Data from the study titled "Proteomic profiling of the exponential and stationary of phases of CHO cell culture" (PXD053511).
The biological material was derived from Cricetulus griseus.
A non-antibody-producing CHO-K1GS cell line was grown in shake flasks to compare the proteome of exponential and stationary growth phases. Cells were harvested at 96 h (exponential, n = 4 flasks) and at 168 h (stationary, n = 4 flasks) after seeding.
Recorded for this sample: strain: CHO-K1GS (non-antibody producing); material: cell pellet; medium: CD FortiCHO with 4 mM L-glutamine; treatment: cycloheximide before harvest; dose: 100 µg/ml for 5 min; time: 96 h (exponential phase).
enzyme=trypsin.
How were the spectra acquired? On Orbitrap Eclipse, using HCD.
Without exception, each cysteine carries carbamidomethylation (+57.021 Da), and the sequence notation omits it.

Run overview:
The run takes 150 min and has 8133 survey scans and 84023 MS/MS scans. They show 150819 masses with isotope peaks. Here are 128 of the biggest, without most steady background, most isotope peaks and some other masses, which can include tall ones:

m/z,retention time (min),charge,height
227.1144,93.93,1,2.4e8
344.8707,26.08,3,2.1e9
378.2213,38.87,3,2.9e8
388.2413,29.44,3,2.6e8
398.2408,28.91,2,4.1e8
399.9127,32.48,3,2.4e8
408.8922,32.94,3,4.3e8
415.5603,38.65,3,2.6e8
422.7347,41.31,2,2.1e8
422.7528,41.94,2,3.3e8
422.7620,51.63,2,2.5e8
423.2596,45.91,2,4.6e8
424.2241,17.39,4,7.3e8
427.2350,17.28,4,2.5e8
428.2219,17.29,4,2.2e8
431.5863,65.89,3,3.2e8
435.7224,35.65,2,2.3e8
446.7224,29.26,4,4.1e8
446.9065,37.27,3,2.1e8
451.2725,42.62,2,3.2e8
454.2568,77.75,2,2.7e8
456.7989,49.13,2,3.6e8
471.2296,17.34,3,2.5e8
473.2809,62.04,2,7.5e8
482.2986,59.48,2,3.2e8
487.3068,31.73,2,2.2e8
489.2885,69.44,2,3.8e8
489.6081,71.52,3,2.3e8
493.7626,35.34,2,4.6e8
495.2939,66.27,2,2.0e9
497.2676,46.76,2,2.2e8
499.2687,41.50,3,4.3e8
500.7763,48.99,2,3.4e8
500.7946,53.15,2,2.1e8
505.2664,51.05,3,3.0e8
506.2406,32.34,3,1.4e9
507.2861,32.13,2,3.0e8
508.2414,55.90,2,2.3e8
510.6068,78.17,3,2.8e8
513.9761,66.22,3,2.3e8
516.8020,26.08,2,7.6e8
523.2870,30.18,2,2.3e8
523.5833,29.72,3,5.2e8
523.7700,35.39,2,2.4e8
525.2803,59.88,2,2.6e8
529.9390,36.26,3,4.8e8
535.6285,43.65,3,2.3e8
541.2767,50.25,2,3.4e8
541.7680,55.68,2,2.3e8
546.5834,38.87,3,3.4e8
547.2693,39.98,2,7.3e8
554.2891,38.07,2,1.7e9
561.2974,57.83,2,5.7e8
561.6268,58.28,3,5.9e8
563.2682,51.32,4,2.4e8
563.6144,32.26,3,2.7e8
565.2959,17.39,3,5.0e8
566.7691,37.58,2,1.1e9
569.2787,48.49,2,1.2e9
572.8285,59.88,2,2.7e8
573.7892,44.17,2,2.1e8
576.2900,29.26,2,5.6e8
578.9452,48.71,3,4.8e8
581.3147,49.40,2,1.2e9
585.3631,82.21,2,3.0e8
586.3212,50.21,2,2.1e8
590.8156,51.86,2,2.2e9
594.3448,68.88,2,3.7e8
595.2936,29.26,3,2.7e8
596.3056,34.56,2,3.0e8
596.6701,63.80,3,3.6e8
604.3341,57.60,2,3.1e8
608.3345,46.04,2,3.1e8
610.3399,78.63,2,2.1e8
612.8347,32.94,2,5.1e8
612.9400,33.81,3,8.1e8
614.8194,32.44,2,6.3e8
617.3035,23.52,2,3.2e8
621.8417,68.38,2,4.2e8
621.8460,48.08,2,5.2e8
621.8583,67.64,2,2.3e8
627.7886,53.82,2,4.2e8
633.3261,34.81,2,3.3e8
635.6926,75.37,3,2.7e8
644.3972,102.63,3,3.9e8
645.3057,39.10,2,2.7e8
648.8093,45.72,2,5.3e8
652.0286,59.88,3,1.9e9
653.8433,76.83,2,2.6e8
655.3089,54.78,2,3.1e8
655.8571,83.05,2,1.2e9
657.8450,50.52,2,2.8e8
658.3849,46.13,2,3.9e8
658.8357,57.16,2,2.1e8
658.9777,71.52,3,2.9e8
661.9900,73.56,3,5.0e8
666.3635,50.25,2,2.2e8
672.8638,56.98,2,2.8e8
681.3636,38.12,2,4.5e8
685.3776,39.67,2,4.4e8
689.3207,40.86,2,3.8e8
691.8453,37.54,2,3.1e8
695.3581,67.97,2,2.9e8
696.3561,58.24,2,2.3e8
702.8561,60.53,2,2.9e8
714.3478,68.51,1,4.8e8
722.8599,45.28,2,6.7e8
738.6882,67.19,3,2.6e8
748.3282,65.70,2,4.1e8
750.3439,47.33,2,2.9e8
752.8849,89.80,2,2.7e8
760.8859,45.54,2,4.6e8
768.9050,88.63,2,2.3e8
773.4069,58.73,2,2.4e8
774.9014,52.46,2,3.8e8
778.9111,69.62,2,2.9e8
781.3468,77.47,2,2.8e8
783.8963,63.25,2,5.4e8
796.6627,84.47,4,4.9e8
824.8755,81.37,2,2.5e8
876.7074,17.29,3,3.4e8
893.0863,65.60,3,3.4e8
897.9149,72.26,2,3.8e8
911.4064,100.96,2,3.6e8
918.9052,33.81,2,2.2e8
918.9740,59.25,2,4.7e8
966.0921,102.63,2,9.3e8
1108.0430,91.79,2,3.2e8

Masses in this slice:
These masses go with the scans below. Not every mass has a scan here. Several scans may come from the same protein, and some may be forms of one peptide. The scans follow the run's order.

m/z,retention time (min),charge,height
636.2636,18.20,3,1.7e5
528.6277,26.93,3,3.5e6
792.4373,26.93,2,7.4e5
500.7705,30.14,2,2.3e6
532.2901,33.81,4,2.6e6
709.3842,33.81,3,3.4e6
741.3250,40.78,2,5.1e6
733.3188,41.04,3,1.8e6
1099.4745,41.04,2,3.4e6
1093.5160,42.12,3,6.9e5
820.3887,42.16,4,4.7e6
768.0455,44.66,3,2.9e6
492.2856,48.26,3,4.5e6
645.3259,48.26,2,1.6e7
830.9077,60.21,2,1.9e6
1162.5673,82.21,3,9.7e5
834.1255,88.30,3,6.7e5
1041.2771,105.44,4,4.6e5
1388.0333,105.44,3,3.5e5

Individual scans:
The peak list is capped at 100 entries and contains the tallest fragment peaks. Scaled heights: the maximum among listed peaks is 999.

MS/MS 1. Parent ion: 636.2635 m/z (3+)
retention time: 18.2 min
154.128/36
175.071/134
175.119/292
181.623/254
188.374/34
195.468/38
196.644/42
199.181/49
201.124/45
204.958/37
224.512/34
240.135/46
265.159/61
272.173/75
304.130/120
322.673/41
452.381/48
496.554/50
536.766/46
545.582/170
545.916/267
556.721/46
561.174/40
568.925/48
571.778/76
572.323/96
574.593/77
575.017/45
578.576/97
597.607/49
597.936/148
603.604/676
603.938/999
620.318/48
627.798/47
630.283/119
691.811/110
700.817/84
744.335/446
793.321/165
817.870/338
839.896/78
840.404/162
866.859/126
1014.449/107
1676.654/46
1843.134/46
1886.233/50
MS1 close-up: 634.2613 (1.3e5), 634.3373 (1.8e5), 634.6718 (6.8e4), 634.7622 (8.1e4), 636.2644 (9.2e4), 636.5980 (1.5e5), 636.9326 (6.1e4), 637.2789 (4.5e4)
Ions assigned:
  175.119 y1
  272.173 y2
  265.159 y4++
  322.673 y5++
  556.721 y9++
  793.321 y13++
  866.859 y14++
  175.071 b2
  1014.449 y9-H3PO4
  571.778 y10-H3PO4++
  700.817 y12-H3PO4++
  744.335 y13-H3PO4++
  817.870 y14-H3PO4++
  304.130 b3-H2O
  603.604 p-H3PO4+++
  603.938 p-H3PO4+++ isotope
Candidates:
* SSFSEEKGES[Phospho]DDEKPR (good, 95%)

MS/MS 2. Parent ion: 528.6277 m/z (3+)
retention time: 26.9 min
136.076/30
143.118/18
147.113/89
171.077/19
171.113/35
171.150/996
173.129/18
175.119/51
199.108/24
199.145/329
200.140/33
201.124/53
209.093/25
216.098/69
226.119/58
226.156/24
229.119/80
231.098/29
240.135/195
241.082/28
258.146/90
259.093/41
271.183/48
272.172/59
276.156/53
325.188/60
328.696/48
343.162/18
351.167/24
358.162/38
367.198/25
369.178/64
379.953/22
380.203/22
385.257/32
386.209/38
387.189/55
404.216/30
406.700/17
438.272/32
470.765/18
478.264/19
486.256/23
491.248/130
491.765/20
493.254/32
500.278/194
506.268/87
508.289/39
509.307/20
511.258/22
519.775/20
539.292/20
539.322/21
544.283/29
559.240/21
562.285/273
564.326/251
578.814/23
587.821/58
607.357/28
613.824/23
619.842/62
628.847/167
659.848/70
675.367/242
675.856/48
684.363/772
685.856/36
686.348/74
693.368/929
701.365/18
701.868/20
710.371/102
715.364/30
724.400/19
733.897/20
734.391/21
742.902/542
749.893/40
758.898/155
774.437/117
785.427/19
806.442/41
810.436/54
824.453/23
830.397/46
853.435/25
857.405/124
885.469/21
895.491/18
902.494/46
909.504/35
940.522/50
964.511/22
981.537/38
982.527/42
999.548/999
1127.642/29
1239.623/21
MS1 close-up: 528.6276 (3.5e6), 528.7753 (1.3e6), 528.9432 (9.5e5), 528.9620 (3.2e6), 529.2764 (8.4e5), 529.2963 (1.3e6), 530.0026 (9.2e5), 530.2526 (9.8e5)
Ions assigned:
  147.113 y1
  276.156 y2
  404.216 y3
  491.248 y4
  562.285 y5
  675.367 y6
  774.437 y7
  902.494 y8
  999.548 y9
  500.278 y9++
  1127.642 y10
  564.326 y10++
  628.847 y11++
  693.368 y12++
  742.902 y13++
  199.145 b2
  810.436 b7
  909.504 b8
  258.146 y2-H2O
  386.209 y3-H2O
  387.189 y3-NH3
  885.469 y8-NH3
  981.537 y9-H2O
  982.527 y9-NH3
  491.765 y9-NH3++
  619.842 y11-H2O++
  684.363 y12-H2O++
  733.897 y13-H2O++
  734.391 y13-NH3++
  171.150 a2
  201.124 int. VE-CO
  216.098 int. SQ
  226.119 int. PQ
  226.156 int. KP
  229.119 int. VE
  231.098 int. EE-CO
  241.082 int. EE-H2O
  259.093 int. EE
  325.188 int. PQV
  358.162 int. VEE
  438.272 int. PQVI
  486.256 int. VEEK
  509.307 int. PQVIA
Candidates:
* VVEEKPQVIASQEK (firm, 99%)

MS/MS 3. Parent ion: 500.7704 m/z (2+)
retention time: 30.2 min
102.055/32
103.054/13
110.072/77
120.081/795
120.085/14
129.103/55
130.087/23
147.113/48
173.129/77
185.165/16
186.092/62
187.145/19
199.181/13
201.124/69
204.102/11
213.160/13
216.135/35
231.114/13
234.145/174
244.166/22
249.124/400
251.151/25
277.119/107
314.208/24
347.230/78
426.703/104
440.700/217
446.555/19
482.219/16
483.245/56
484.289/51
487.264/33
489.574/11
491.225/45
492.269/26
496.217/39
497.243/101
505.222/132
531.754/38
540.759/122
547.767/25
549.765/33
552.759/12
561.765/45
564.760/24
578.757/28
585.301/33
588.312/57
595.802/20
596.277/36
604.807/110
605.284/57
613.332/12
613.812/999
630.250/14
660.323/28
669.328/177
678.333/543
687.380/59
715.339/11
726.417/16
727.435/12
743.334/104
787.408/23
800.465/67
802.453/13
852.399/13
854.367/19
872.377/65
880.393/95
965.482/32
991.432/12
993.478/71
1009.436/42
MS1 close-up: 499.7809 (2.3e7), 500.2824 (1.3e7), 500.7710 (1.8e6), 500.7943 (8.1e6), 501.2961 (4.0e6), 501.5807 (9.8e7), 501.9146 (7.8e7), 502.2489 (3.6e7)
Ions assigned:
  147.113 y1
  727.435 y7
  129.103 y1-H2O
  130.087 y1-NH3
  102.055 E immonium
Candidates:
* SGEAEAPVLK (tentative, 60%)
* anything else (tentative, 40%)
Probable second peptide in the scan: TVIVTPSQR [z=2] - b2 201.124, b3 314.208, y4 487.264, y5 588.312, y6 687.380, y7 800.465

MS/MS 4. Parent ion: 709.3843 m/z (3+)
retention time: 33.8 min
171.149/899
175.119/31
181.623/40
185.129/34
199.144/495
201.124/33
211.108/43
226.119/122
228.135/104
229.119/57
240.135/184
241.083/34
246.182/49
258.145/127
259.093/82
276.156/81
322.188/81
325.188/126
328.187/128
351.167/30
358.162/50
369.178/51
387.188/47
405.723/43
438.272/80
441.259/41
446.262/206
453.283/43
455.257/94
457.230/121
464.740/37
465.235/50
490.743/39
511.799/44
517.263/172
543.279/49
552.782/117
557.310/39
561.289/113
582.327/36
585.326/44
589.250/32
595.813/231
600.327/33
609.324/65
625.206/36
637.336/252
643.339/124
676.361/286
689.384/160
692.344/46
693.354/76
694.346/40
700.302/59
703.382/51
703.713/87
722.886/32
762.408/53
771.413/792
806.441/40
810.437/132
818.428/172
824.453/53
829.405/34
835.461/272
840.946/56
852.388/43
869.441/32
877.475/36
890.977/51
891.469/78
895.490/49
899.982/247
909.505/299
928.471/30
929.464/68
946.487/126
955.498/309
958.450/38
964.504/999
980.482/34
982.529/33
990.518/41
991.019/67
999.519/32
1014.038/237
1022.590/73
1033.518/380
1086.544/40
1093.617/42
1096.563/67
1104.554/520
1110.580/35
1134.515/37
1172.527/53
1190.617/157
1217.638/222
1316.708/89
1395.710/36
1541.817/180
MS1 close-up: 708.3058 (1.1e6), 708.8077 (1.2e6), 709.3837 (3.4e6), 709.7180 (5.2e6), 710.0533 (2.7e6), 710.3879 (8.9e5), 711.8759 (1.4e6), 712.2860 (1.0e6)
Relative to scan 2, the neutral mass is about 542.27 Da heavier. Shared peaks include that scan's b2, b7, b8 and y2. Shifted by that mass: scan 2's y1 to 689.384 (y6 here), y3 to 946.487 (y8 here), y4 to 1033.518 (y9 here), y5 to 1104.554 (y10 here), y6 to 1217.638 (y11 here).
Ions assigned:
  276.156 y2
  446.262 y4
  561.289 y5
  689.384 y6
  818.428 y7
  946.487 y8
  1033.518 y9
  517.263 y9++
  1104.554 y10
  552.782 y10++
  1217.638 y11
  609.324 y11++
  1316.708 y12
  722.886 y13++
  1541.817 y14
  771.413 y14++
  835.461 y15++
  899.982 y16++
  600.327 y16+++
  964.504 y17++
  643.339 y17+++
  1014.038 y18++
  676.361 y18+++
  199.144 b2
  328.187 b3
  457.230 b4
  585.326 b5
  810.437 b7
  405.723 b7++
  909.505 b8
  455.257 b8++
  1022.590 b9
  511.799 b9++
  1093.617 b10
  840.946 b15++
  990.518 b18++
  258.145 y2-H2O
  543.279 y5-H2O
  928.471 y8-H2O
  929.464 y8-NH3
  464.740 y8-H2O++
  465.235 y8-NH3++
  1086.544 y10-H2O
  762.408 y14-H2O++
  890.977 y16-H2O++
  891.469 y16-NH3++
  955.498 y17-H2O++
  171.149 a2
  703.382 p-H2O+++
  703.713 p-NH3+++
  185.129 int. IA
  201.124 int. VE-CO
  211.108 int. VE-H2O
  226.119 int. PQ
  228.135 int. QV
  229.119 int. VE
  241.083 int. EE-H2O
  259.093 int. EE
  325.188 int. PQV
  358.162 int. VEE
  369.178 int. EEK-H2O
  387.188 int. EEK
  438.272 int. PQVI
  453.283 int. KPQV
  991.019 b18++ isotope
Candidates:
* VVEEKPQVIASQEKDGLEK (firm, 99%)

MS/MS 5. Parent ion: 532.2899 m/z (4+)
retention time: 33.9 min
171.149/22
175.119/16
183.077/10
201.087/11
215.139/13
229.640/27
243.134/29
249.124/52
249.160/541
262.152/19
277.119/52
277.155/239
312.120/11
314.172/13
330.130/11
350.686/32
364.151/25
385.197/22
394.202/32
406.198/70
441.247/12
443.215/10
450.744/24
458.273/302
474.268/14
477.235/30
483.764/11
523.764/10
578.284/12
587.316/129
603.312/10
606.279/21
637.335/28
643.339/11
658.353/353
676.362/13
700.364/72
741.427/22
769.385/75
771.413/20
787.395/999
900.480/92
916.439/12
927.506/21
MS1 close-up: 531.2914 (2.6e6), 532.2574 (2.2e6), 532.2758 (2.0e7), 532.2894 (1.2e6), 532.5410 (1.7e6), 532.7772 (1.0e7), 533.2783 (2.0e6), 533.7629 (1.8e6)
The same neutral mass as scan 4, in a different charge state and at about the same time. The peaks in common include that scan's y14++, y17+++ and y18+++.
Ions assigned:
  771.413 y14++
  643.339 y17+++
  676.362 y18+++
  171.149 a2
Candidates:
* VVEEKPQVIASQEKDGLEK (tentative, 60%)
* anything else (tentative, 40%)
Probable second peptide in the scan: YLEAEPVSR [z=2] - y1 175.119, y2 262.152, b2 277.155, b3 406.198, y4 458.273, b4 477.235, y5 587.316, b5 606.279, y6 658.353, y7 787.395, y8 900.480

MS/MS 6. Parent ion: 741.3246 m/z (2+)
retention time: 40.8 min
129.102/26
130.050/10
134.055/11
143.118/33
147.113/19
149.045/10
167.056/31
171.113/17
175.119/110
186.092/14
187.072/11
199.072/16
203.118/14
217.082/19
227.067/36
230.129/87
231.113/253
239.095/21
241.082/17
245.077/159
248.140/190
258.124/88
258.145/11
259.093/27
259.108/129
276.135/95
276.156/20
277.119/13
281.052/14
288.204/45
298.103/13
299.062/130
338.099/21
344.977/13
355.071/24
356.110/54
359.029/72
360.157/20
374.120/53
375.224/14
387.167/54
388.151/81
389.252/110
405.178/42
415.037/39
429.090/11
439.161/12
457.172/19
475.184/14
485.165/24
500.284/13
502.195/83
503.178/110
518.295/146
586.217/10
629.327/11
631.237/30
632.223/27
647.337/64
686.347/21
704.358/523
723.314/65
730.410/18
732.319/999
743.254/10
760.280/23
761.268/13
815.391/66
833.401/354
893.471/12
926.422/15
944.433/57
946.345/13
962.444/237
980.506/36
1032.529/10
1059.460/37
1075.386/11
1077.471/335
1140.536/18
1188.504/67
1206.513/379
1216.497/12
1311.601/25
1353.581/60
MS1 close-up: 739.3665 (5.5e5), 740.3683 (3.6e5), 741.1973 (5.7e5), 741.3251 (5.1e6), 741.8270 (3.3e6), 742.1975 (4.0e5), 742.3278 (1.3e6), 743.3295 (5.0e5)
Ions assigned:
  175.119 y1
  288.204 y2
  389.252 y3
  518.295 y4
  647.337 y5
  704.358 y6
  833.401 y7
  962.444 y8
  1077.471 y9
  1206.513 y10
  1353.581 y11
  276.135 b2
  405.178 b3
  500.284 y4-H2O
  629.327 y5-H2O
  686.347 y6-H2O
  815.391 y7-H2O
  944.433 y8-H2O
  1059.460 y9-H2O
  1188.504 y10-H2O
  258.124 b2-H2O
  259.108 b2-NH3
  387.167 b3-H2O
  388.151 b3-NH3
  502.195 b4-H2O
  503.178 b4-NH3
  631.237 b5-H2O
  632.223 b5-NH3
  760.280 b6-H2O
  761.268 b6-NH3
  946.345 b8-H2O
  1075.386 b9-H2O
  248.140 a2
  732.319 p-H2O++
  187.072 int. EG
  217.082 int. ED-CO
  227.067 int. ED-H2O
  241.082 int. EE-H2O
  245.077 int. ED
  259.093 int. EE
  277.119 int. FE
  356.110 int. EDE-H2O
  374.120 int. EDE
Candidates:
* QFEDEEGEETLR (firm, 99%)

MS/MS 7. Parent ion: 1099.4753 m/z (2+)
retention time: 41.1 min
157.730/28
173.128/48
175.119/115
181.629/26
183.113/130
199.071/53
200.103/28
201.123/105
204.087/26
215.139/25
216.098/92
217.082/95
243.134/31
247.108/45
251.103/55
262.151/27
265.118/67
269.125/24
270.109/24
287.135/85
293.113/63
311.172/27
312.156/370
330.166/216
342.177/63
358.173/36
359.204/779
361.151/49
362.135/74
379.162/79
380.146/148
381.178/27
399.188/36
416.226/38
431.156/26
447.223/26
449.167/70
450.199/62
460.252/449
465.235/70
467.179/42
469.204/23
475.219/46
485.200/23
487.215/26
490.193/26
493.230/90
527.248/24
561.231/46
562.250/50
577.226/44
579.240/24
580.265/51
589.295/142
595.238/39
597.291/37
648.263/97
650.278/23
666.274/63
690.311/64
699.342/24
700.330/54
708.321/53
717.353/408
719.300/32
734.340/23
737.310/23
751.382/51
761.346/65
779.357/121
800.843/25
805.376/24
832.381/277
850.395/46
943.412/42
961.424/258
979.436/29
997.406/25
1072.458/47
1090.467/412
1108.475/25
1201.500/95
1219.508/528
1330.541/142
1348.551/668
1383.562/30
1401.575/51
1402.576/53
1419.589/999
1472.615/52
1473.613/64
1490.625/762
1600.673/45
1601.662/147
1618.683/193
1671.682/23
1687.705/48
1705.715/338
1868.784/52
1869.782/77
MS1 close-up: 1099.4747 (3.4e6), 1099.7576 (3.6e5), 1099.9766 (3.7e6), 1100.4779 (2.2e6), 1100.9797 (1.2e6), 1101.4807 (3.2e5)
Ions assigned:
  175.119 y1
  262.151 y2
  359.204 y3
  460.252 y4
  589.295 y5
  717.353 y6
  832.381 y7
  961.424 y8
  1090.467 y9
  1219.508 y10
  1348.551 y11
  1419.589 y12
  1490.625 y13
  1618.683 y14
  1705.715 y15
  1868.784 y16
  201.123 b2
  330.166 b3
  493.230 b4
  580.265 b5
  708.321 b6
  779.357 b7
  850.395 b8
  979.436 b9
  1108.475 b10
  342.177 y3-NH3
  699.342 y6-H2O
  700.330 y6-NH3
  943.412 y8-H2O
  1072.458 y9-H2O
  1201.500 y10-H2O
  1330.541 y11-H2O
  1401.575 y12-H2O
  1472.615 y13-H2O
  737.310 y13-NH3++
  1600.673 y14-H2O
  1601.662 y14-NH3
  800.843 y14-H2O++
  1687.705 y15-H2O
  183.113 b2-H2O
  312.156 b3-H2O
  475.219 b4-H2O
  562.250 b5-H2O
  690.311 b6-H2O
  761.346 b7-H2O
  173.128 a2
  465.235 a4
  199.071 int. SE-H2O
  200.103 int. QA
  216.098 int. SQ
  217.082 int. SE
  251.103 int. YS
  265.118 int. EY-CO
  269.125 int. SQA-H2O
  287.135 int. SQA
  293.113 int. EY
  358.173 int. SQAA
  361.151 int. YSQ-H2O
  362.135 int. SEY-H2O
  379.162 int. YSQ
  380.146 int. SEY
  450.199 int. YSQA
  467.179 int. SEYS
  1402.576 y12-H2O isotope
  1473.613 y13-H2O isotope
  1869.782 y16 isotope
Candidates:
* LSEYSQAAEEEEDQETPSR (firm, 99%)

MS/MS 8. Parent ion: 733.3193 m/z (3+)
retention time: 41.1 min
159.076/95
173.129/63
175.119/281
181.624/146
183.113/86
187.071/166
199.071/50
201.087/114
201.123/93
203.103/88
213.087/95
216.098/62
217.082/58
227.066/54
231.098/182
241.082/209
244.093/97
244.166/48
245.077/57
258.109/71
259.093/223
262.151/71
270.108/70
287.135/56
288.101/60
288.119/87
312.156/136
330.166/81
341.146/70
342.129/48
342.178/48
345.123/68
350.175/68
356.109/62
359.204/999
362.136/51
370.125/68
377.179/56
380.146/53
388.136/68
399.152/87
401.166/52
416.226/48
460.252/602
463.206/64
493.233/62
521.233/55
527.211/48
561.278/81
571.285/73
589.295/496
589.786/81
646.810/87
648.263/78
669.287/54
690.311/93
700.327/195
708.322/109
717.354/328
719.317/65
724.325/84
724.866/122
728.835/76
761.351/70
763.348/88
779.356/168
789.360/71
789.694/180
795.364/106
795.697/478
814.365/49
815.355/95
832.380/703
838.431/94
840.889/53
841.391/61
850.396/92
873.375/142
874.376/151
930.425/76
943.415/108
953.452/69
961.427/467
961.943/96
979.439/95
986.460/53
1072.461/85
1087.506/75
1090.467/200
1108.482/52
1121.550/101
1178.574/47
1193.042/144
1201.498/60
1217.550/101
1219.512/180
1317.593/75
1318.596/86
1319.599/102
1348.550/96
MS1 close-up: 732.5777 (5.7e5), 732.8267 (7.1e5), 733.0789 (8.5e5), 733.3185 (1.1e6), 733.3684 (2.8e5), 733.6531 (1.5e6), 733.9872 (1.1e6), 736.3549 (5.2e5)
Same neutral mass as scan 7, at another charge and at about the same time. Shared peaks include that scan's y4, y5, y6, y7, y8, y9, y10 and y11.
Ions assigned:
  175.119 y1
  262.151 y2
  359.204 y3
  460.252 y4
  589.295 y5
  717.354 y6
  832.380 y7
  961.427 y8
  1090.467 y9
  1219.512 y10
  1348.550 y11
  201.123 b2
  330.166 b3
  493.233 b4
  708.322 b6
  779.356 b7
  850.396 b8
  979.439 b9
  1108.482 b10
  342.178 y3-NH3
  571.285 y5-H2O
  700.327 y6-NH3
  350.175 y6-H2O++
  814.365 y7-H2O
  815.355 y7-NH3
  943.415 y8-H2O
  1072.461 y9-H2O
  1201.498 y10-H2O
  183.113 b2-H2O
  312.156 b3-H2O
  690.311 b6-H2O
  761.351 b7-H2O
  173.129 a2
  199.071 int. SE-H2O
  201.087 int. AE
  203.103 int. ET-CO
  213.087 int. ET-H2O
  216.098 int. SQ
  217.082 int. SE
  227.066 int. ED-H2O
  231.098 int. ET
  241.082 int. EE-H2O
  244.093 int. DQ
  245.077 int. ED
  258.109 int. QE
  259.093 int. EE
  287.135 int. SQA
  362.136 int. SEY-H2O
  370.125 int. EEE-H2O
  380.146 int. SEY
  388.136 int. EEE
  401.166 int. AAEE
Candidates:
* LSEYSQAAEEEEDQETPSR (firm, 99%)
Probable second peptide in the scan: GETEQPGGGGHGPSPQHTETLGFYESDR [z=4] - b2 187.071, b3 288.119, y3 377.179, y5 669.287, y7 873.375, y8 986.460, y9 1087.506, y11 1317.593

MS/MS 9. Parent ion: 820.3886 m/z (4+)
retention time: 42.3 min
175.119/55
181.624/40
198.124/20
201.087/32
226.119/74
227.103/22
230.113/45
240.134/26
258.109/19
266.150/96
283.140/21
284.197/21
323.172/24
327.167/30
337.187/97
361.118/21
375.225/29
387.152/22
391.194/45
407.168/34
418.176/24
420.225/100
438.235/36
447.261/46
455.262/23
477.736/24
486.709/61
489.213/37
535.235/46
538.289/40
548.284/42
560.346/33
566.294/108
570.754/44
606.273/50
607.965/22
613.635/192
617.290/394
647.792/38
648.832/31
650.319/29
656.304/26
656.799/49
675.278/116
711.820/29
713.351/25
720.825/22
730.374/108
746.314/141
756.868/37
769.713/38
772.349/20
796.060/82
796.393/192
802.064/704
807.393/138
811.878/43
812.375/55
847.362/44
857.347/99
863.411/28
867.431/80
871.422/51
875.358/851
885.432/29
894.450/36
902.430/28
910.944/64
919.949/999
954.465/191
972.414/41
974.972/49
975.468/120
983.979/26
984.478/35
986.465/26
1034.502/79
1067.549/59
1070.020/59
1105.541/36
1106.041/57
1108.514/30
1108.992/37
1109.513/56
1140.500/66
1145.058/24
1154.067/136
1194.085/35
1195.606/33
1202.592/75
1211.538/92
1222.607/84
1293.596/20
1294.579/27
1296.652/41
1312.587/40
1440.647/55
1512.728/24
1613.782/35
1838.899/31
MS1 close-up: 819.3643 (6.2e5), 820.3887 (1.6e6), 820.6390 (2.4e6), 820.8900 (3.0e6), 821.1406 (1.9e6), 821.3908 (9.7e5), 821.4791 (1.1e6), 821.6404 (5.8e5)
Ions assigned:
  175.119 y1
  391.194 y3
  617.290 y5
  730.374 y6
  867.431 y7
  954.465 y8
  477.736 y8++
  1067.549 y9
  1195.606 y10
  1296.652 y11
  648.832 y11++
  713.351 y12++
  1512.728 y13
  756.868 y13++
  1613.782 y14
  807.393 y14++
  871.422 y15++
  1838.899 y16
  919.949 y16++
  613.635 y16+++
  983.979 y17++
  1034.502 y18++
  1070.020 y19++
  1105.541 y20++
  1154.067 y21++
  769.713 y21+++
  1202.592 y22++
  802.064 y22+++
  418.176 b3
  489.213 b4
  675.278 b6
  746.314 b7
  875.358 b8
  972.414 b9
  486.709 b9++
  535.235 b10++
  1140.500 b11
  570.754 b11++
  1211.538 b12
  606.273 b12++
  1312.587 b13
  656.799 b13++
  1440.647 b14
  720.825 b14++
  910.944 y16-H2O++
  974.972 y17-H2O++
  975.468 y17-NH3++
  1145.058 y21-H2O++
  1194.085 y22-NH3++
  857.347 b8-H2O
  1294.579 b13-H2O
  647.792 b13-H2O++
  711.820 b14-H2O++
  847.362 a8
  198.124 int. QP-CO
  201.087 int. EA
  226.119 int. QP
  227.103 int. EP
  230.113 int. TQ
  240.134 int. PAA
  258.109 int. EAG
  266.150 int. PPA
  327.167 int. TQP
  337.187 int. PPAA
  361.118 int. CEA
  387.152 int. EAGE
  438.235 int. PPAAT
  566.294 int. PPAATQ
  984.478 y17++ isotope
  1106.041 y20++ isotope
Candidates:
* KCEAGEAEPPAATQPQTSETQISHLPESER (firm, 99%)

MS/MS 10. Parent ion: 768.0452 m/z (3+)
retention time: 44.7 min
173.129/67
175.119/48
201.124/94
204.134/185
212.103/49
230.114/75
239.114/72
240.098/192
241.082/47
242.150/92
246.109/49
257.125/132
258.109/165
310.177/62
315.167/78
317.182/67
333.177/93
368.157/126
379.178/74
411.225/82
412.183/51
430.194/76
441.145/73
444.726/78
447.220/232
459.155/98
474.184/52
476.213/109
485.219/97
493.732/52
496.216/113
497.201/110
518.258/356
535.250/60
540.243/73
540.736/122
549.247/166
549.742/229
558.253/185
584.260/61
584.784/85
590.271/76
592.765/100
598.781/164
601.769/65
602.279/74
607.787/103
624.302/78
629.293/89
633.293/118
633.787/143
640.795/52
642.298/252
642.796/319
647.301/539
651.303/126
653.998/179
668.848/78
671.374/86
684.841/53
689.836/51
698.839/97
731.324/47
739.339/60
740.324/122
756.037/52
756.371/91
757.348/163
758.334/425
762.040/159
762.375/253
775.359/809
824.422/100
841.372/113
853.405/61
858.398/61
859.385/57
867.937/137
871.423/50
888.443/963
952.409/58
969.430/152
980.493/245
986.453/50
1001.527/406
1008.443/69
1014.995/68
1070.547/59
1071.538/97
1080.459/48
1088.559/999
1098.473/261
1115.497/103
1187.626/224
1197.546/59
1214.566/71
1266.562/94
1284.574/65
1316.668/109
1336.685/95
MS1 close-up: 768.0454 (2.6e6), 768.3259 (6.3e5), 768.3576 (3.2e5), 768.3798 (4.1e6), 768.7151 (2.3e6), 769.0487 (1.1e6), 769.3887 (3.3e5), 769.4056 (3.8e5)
Ions assigned:
  204.134 y2
  333.177 y3
  447.220 y4
  518.258 y5
  647.301 y6
  775.359 y7
  888.443 y8
  444.726 y8++
  1001.527 y9
  1088.559 y10
  1187.626 y11
  1316.668 y12
  257.125 b2
  757.348 b6
  379.178 b6++
  858.398 b7
  986.453 b8
  493.732 b8++
  1115.497 b9
  558.253 b9++
  1214.566 b10
  607.787 b10++
  651.303 b11++
  315.167 y3-H2O
  430.194 y4-NH3
  629.293 y6-H2O
  758.334 y7-NH3
  871.423 y8-NH3
  1070.547 y10-H2O
  1071.538 y10-NH3
  1014.995 y18-NH3++
  239.114 b2-H2O
  240.098 b2-NH3
  368.157 b3-NH3
  496.216 b4-H2O
  497.201 b4-NH3
  739.339 b6-H2O
  740.324 b6-NH3
  841.372 b7-NH3
  969.430 b8-NH3
  485.219 b8-NH3++
  1098.473 b9-NH3
  549.247 b9-H2O++
  549.742 b9-NH3++
  1197.546 b10-NH3
  598.781 b10-H2O++
  1284.574 b11-NH3
  642.298 b11-H2O++
  642.796 b11-NH3++
  698.839 b12-H2O++
  762.040 p-H2O+++
  762.375 p-NH3+++
  173.129 int. SL-CO
  201.124 int. SL
  212.103 int. TQ-H2O
  230.114 int. TQ
  242.150 int. LQ
  258.109 int. QE
  474.184 int. DTQE
Candidates:
* QQQEKDTQEVSLLQEANEGK (firm, 99%)

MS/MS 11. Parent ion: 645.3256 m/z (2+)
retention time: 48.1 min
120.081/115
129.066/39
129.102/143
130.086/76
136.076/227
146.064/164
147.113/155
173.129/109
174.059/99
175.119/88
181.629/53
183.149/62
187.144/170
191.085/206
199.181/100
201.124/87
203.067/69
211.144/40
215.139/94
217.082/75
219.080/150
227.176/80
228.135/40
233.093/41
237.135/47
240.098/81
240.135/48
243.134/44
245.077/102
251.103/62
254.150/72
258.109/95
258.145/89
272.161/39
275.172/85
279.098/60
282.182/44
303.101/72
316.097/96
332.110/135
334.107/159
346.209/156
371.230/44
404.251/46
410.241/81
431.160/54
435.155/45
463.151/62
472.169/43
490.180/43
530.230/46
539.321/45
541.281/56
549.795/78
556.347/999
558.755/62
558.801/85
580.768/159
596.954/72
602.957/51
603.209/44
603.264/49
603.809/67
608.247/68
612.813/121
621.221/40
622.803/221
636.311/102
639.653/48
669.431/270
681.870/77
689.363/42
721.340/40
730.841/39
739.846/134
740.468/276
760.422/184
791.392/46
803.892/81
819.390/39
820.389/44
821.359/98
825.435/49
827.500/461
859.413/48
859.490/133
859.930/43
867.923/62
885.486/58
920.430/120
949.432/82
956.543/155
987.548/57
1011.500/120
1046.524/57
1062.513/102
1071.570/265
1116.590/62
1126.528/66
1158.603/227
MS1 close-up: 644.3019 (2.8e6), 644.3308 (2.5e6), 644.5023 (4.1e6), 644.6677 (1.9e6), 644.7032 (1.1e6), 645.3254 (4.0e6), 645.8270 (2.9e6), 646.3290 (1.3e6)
Ions assigned:
  147.113 y1
  275.172 y2
  346.209 y3
  556.347 y5
  669.431 y6
  740.468 y7
  827.500 y8
  956.543 y9
  1071.570 y10
  1158.603 y11
  219.080 b2
  334.107 b3
  463.151 b4
  621.221 b6
  129.102 y1-H2O
  130.086 y1-NH3
  258.145 y2-NH3
  539.321 y5-NH3
  316.097 b3-H2O
  603.209 b6-H2O
  191.085 a2
  435.155 a4
  183.149 int. LP-CO
  203.067 int. SD
  211.144 int. LP
  217.082 int. ES
  245.077 int. DE
  254.150 int. SAL-H2O
  272.161 int. SAL
  282.182 int. ALP
  332.110 int. SDE
  410.241 int. PLAQ
Candidates:
* MSDESALPLAQK (firm, 99%)

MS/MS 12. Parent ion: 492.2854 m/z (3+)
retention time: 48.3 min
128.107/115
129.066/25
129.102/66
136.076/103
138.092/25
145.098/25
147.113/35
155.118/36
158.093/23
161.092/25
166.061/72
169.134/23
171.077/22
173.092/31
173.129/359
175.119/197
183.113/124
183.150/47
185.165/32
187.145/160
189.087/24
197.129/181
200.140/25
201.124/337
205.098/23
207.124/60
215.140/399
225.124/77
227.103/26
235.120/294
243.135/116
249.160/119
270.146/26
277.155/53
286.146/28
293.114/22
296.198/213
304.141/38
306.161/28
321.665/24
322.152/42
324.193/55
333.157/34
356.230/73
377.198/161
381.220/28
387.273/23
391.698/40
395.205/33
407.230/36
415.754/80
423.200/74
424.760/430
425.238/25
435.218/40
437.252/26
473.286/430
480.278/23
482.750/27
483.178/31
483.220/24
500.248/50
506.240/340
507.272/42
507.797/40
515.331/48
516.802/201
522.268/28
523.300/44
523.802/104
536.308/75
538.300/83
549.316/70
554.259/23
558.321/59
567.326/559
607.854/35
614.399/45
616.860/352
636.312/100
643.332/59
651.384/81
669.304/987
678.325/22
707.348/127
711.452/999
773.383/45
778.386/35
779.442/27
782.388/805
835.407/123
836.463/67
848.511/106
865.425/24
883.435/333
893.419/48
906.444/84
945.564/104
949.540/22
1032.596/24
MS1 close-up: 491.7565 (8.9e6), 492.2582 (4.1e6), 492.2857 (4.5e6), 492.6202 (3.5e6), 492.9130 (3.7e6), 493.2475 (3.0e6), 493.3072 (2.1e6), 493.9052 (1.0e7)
Ions assigned:
  175.119 y1
  387.273 y3
  515.331 y4
  614.399 y5
  711.452 y6
  356.230 y6++
  848.511 y7
  424.760 y7++
  945.564 y8
  473.286 y8++
  1032.596 y9
  516.802 y9++
  567.326 y10++
  616.860 y11++
  243.135 b2
  158.093 y1-NH3
  507.797 y9-H2O++
  558.321 y10-H2O++
  607.854 y11-H2O++
  225.124 b2-H2O
  324.193 b3-H2O
  425.238 b4-H2O
  215.140 a2
  304.141 int. SPH-H2O
  322.152 int. SPH
  423.200 int. TSPH
Candidates:
* ELVTSPHPVQLVR (firm, 99%)
Probable second peptide in the scan: VTIYEAMR [z=2] - b2 201.124, y2 306.161, y3 377.198, y4 506.240, y5 669.304, y6 782.388, y7 883.435

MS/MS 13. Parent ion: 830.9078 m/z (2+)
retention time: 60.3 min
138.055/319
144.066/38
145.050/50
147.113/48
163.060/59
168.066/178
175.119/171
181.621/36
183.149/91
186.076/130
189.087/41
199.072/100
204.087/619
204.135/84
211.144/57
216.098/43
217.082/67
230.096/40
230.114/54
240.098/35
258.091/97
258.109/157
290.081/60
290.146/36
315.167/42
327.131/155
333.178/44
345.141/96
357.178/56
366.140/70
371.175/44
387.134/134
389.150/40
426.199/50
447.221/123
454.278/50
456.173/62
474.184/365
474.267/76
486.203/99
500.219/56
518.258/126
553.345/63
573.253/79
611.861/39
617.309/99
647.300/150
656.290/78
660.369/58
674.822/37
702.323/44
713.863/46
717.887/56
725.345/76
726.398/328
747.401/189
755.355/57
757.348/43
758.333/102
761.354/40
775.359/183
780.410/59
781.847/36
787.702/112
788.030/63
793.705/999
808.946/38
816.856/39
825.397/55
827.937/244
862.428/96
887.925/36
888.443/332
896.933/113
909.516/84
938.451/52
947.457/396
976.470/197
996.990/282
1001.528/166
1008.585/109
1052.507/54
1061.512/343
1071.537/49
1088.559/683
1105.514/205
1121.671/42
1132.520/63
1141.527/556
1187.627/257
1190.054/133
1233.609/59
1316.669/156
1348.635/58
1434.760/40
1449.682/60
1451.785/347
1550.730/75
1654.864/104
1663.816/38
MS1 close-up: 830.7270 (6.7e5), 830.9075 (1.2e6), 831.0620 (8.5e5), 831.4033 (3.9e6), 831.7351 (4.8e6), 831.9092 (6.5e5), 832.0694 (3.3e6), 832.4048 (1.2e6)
Relative to scan 10, this peptide measures about 641.31 Da lighter. Shared peaks include scan 10's y5, y6, y7, y8, y9, y10, y11 and y12. Moved by the same mass: that scan's b7 to 217.082 (b2 here), b8 to 345.141 (b3 here), b9 to 474.184 (b4 here), b10 to 573.253 (b5 here).
Ions assigned:
  147.113 y1
  204.135 y2
  333.178 y3
  447.221 y4
  518.258 y5
  647.300 y6
  775.359 y7
  888.443 y8
  1001.528 y9
  1088.559 y10
  1187.627 y11
  1316.669 y12
  217.082 b2
  345.141 b3
  474.184 b4
  573.253 b5
  315.167 y3-H2O
  757.348 y7-H2O
  758.333 y7-NH3
  1071.537 y10-NH3
  713.863 y13-H2O++
  199.072 b2-H2O
  327.131 b3-H2O
  456.173 b4-H2O
  755.355 b7-H2O
  189.087 a2
  357.178 int. QEV
Candidates:
* DTQEVSLLQEANEGK (firm, 99%)
Probable second peptide in the scan: LPCEVTELTTDKENDSSVAIDR [z=3] - y1 175.119, b2 211.144, y2 290.146, b3 371.175, y4 474.267, b4 500.219, y6 660.369, y7 747.401, y8 862.428, y9 976.470, y10 1105.514, y11 1233.609, y12 1348.635, y13 1449.682, y14 1550.730, y15 1663.816

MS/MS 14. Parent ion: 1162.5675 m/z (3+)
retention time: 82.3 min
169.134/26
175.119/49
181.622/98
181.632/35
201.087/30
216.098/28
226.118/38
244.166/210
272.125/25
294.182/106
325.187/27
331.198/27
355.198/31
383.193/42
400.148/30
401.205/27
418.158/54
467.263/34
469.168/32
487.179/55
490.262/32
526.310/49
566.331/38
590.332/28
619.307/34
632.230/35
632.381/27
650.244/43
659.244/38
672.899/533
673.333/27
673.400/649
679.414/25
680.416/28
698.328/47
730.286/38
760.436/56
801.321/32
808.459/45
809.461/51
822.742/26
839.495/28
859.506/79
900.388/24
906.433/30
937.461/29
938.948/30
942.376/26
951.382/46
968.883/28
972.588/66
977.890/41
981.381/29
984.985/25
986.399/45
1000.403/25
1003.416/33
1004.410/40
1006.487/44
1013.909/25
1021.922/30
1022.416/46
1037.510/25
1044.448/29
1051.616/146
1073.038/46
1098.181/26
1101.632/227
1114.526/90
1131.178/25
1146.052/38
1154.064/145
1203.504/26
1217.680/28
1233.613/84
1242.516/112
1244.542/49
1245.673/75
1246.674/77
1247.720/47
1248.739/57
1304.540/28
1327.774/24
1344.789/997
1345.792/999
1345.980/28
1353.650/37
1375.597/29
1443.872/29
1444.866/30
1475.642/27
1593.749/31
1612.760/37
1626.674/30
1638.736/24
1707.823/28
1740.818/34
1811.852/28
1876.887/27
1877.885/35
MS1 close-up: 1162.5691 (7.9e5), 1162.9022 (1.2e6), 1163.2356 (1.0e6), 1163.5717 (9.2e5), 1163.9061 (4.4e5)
Ions assigned:
  244.166 y2
  1051.616 y9
  526.310 y9++
  1344.789 y12
  672.899 y12++
  1443.872 y13
  418.158 b4
  1242.516 b11
  986.399 b18++
  1021.922 b19++
  355.198 y3-H2O
  1327.774 y12-NH3
  400.148 b4-H2O
  487.179 b5-H2O
  650.244 b6-H2O
  981.381 b9-H2O
  942.376 b17-NH3++
  977.890 b18-NH3++
  1612.760 b30-H2O++
  272.125 int. EAA
  294.182 int. VPP
  325.187 int. VPQ
  467.263 int. PQLQ
  566.331 int. PQLQV
  632.381 int. PPVPQL
  659.244 int. PSCGQE
  679.414 int. PQLQVL
  673.400 y12++ isotope
  1022.416 b19++ isotope
  1345.792 y12 isotope
  1444.866 y13 isotope
Candidates:
* DSNTSYTETKDPSCGQEAAVPPVPQLQVLEPK (good, 90%)

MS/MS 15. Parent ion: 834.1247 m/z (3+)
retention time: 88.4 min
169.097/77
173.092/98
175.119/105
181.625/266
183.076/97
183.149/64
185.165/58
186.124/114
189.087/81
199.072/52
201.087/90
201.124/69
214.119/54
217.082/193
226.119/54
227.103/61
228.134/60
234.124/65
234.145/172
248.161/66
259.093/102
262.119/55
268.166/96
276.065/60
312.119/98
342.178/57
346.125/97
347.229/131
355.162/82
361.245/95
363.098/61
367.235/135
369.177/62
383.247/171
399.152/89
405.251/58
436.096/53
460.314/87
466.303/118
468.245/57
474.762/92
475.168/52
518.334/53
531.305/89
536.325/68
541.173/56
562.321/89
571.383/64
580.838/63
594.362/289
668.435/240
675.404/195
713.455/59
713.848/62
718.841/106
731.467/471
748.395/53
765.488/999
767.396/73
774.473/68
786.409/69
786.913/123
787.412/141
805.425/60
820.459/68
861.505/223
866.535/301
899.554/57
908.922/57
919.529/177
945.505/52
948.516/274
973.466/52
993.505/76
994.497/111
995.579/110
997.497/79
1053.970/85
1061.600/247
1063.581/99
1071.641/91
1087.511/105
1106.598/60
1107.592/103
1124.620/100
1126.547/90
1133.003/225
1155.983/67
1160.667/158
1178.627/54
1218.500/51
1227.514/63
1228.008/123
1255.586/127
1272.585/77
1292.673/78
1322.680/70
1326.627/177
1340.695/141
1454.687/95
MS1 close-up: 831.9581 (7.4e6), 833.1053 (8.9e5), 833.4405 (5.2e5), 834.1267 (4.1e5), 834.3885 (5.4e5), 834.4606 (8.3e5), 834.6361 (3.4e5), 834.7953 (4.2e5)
Ions assigned:
  248.161 y2
  361.245 y3
  571.383 y5
  668.435 y6
  765.488 y7
  383.247 y7++
  866.535 y8
  995.579 y9
  1124.620 y10
  1340.695 y12
  169.097 b2
  268.166 b3
  367.235 b4
  466.303 b5
  594.362 b6
  820.459 b8
  948.516 b9
  1061.600 b10
  1160.667 b11
  1107.592 y10-NH3
  1322.680 y12-H2O
  346.125 int. SEE
  355.162 int. QPE
  405.251 int. PPPL
  468.245 int. PEQI
  475.168 int. SEEE
  518.334 int. PPPLL
Candidates:
* APVVVQPEQIVSEEETPPPLLTK (firm, 99%)
Probable second peptide in the scan: SEMTPEELQKREEEEFNTGPLSVLTQSVK [z=4] - b2 217.082, y5 562.321, y6 675.404, y7 774.473, y8 861.505, y10 1071.641

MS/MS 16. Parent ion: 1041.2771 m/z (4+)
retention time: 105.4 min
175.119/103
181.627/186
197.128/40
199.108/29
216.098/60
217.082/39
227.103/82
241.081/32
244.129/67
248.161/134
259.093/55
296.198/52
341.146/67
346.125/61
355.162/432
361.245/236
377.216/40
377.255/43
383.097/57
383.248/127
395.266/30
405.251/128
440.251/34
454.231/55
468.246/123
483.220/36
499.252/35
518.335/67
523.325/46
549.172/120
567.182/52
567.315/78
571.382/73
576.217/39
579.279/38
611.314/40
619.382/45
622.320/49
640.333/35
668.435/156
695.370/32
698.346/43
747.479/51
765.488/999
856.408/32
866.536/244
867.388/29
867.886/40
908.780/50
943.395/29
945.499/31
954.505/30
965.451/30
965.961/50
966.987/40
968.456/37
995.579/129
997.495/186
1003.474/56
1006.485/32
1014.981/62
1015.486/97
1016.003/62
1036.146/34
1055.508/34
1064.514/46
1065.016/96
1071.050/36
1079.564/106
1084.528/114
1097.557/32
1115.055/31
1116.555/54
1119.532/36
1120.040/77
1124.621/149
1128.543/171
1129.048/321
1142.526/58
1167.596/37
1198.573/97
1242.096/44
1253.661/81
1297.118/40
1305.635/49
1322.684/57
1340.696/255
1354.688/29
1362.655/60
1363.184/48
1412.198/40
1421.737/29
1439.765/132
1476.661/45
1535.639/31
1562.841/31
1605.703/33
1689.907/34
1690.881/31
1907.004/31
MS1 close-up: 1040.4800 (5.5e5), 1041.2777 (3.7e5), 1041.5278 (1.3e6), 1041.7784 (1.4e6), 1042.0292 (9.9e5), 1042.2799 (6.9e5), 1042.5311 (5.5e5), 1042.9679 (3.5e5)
Against scan 15, this peptide measures about 1661.73 Da heavier. Shared peaks include that scan's y5, y6, y7, y7++, y8, y9, y10 and y12.
Ions assigned:
  248.161 y2
  361.245 y3
  571.382 y5
  668.435 y6
  765.488 y7
  383.248 y7++
  866.536 y8
  995.579 y9
  1124.621 y10
  1253.661 y11
  1340.696 y12
  1439.765 y13
  1907.004 y17
  216.098 b2
  383.097 b3
  567.182 b5
  867.388 b16++
  965.451 b18++
  1014.981 b19++
  1064.514 b20++
  1128.543 b21++
  747.479 y7-H2O
  1322.684 y12-H2O
  945.499 y17-NH3++
  549.172 b5-H2O
  943.395 b9-H2O
  1055.508 b20-H2O++
  1079.564 b21-H3PO4++
  1119.532 b21-H2O++
  1120.040 b21-NH3++
  1297.118 b24-NH3++
  197.128 int. PV
  199.108 int. TP
  217.082 int. SE
  227.103 int. PE
  241.081 int. EE-H2O
  259.093 int. EE
  296.198 int. PVV
  346.125 int. SEE
  355.162 int. QPE
  395.266 int. PVVV
  405.251 int. PPPL
  454.231 int. VQPE
  468.246 int. PEQI
  483.220 int. QPEQ
  518.335 int. PPPLL
  523.325 int. PVVVQ
  567.315 int. PEQIV
  619.382 int. PPPLLT
  867.886 b16++ isotope
  965.961 b18++ isotope
  1015.486 b19++ isotope
  1065.016 b20++ isotope
  1129.048 b21++ isotope
Candidates:
* SQS[Phospho]PSPPSLSEDLEKAPVVVQPEQIVSEEETPPPLLTK (good, 95%)

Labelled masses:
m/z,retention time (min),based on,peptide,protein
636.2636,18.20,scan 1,SSFSEEKGES[Phospho]DDEKPR,Acin1
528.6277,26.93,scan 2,VVEEKPQVIASQEK,Acin1
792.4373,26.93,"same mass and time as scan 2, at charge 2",VVEEKPQVIASQEK,Acin1
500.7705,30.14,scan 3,SGEAEAPVLK (uncertain),"Acin1, if the peptide is right"
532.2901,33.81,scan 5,VVEEKPQVIASQEKDGLEK (uncertain),"Acin1, if the peptide is right"
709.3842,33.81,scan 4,VVEEKPQVIASQEKDGLEK,Acin1
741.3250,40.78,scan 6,QFEDEEGEETLR,Acin1
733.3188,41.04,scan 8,LSEYSQAAEEEEDQETPSR,Acin1
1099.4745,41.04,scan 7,LSEYSQAAEEEEDQETPSR,Acin1
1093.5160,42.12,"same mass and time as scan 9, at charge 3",KCEAGEAEPPAATQPQTSETQISHLPESER,Acin1
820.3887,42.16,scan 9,KCEAGEAEPPAATQPQTSETQISHLPESER,Acin1
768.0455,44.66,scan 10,QQQEKDTQEVSLLQEANEGK,Acin1
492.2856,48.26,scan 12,ELVTSPHPVQLVR,Acin1
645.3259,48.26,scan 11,MSDESALPLAQK,Acin1
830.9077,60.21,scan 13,DTQEVSLLQEANEGK,Acin1
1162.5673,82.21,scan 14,DSNTSYTETKDPSCGQEAAVPPVPQLQVLEPK,Acin1
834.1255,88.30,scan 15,APVVVQPEQIVSEEETPPPLLTK,Acin1
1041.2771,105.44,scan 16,SQS[Phospho]PSPPSLSEDLEKAPVVVQPEQIVSEEETPPPLLTK,Acin1
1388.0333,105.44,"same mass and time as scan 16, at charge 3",SQS[Phospho]PSPPSLSEDLEKAPVVVQPEQIVSEEETPPPLLTK,Acin1

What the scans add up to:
- Scans 1, 2, 4, 6, 7, 8, 9, 10, 11, 12, 13, 14, 15 and 16: 13 peptides of Apoptotic chromatin condensation inducer in the nucleus (Acin1, A0A9J7F2V6). These scans cover residues 206-221, 238-256, 304-315, 321-339, 358-377, 386-423, 465-477, 497-508, 665-696 and 734-763 of its 1340 residues. Scans 3 and 5 may belong here too.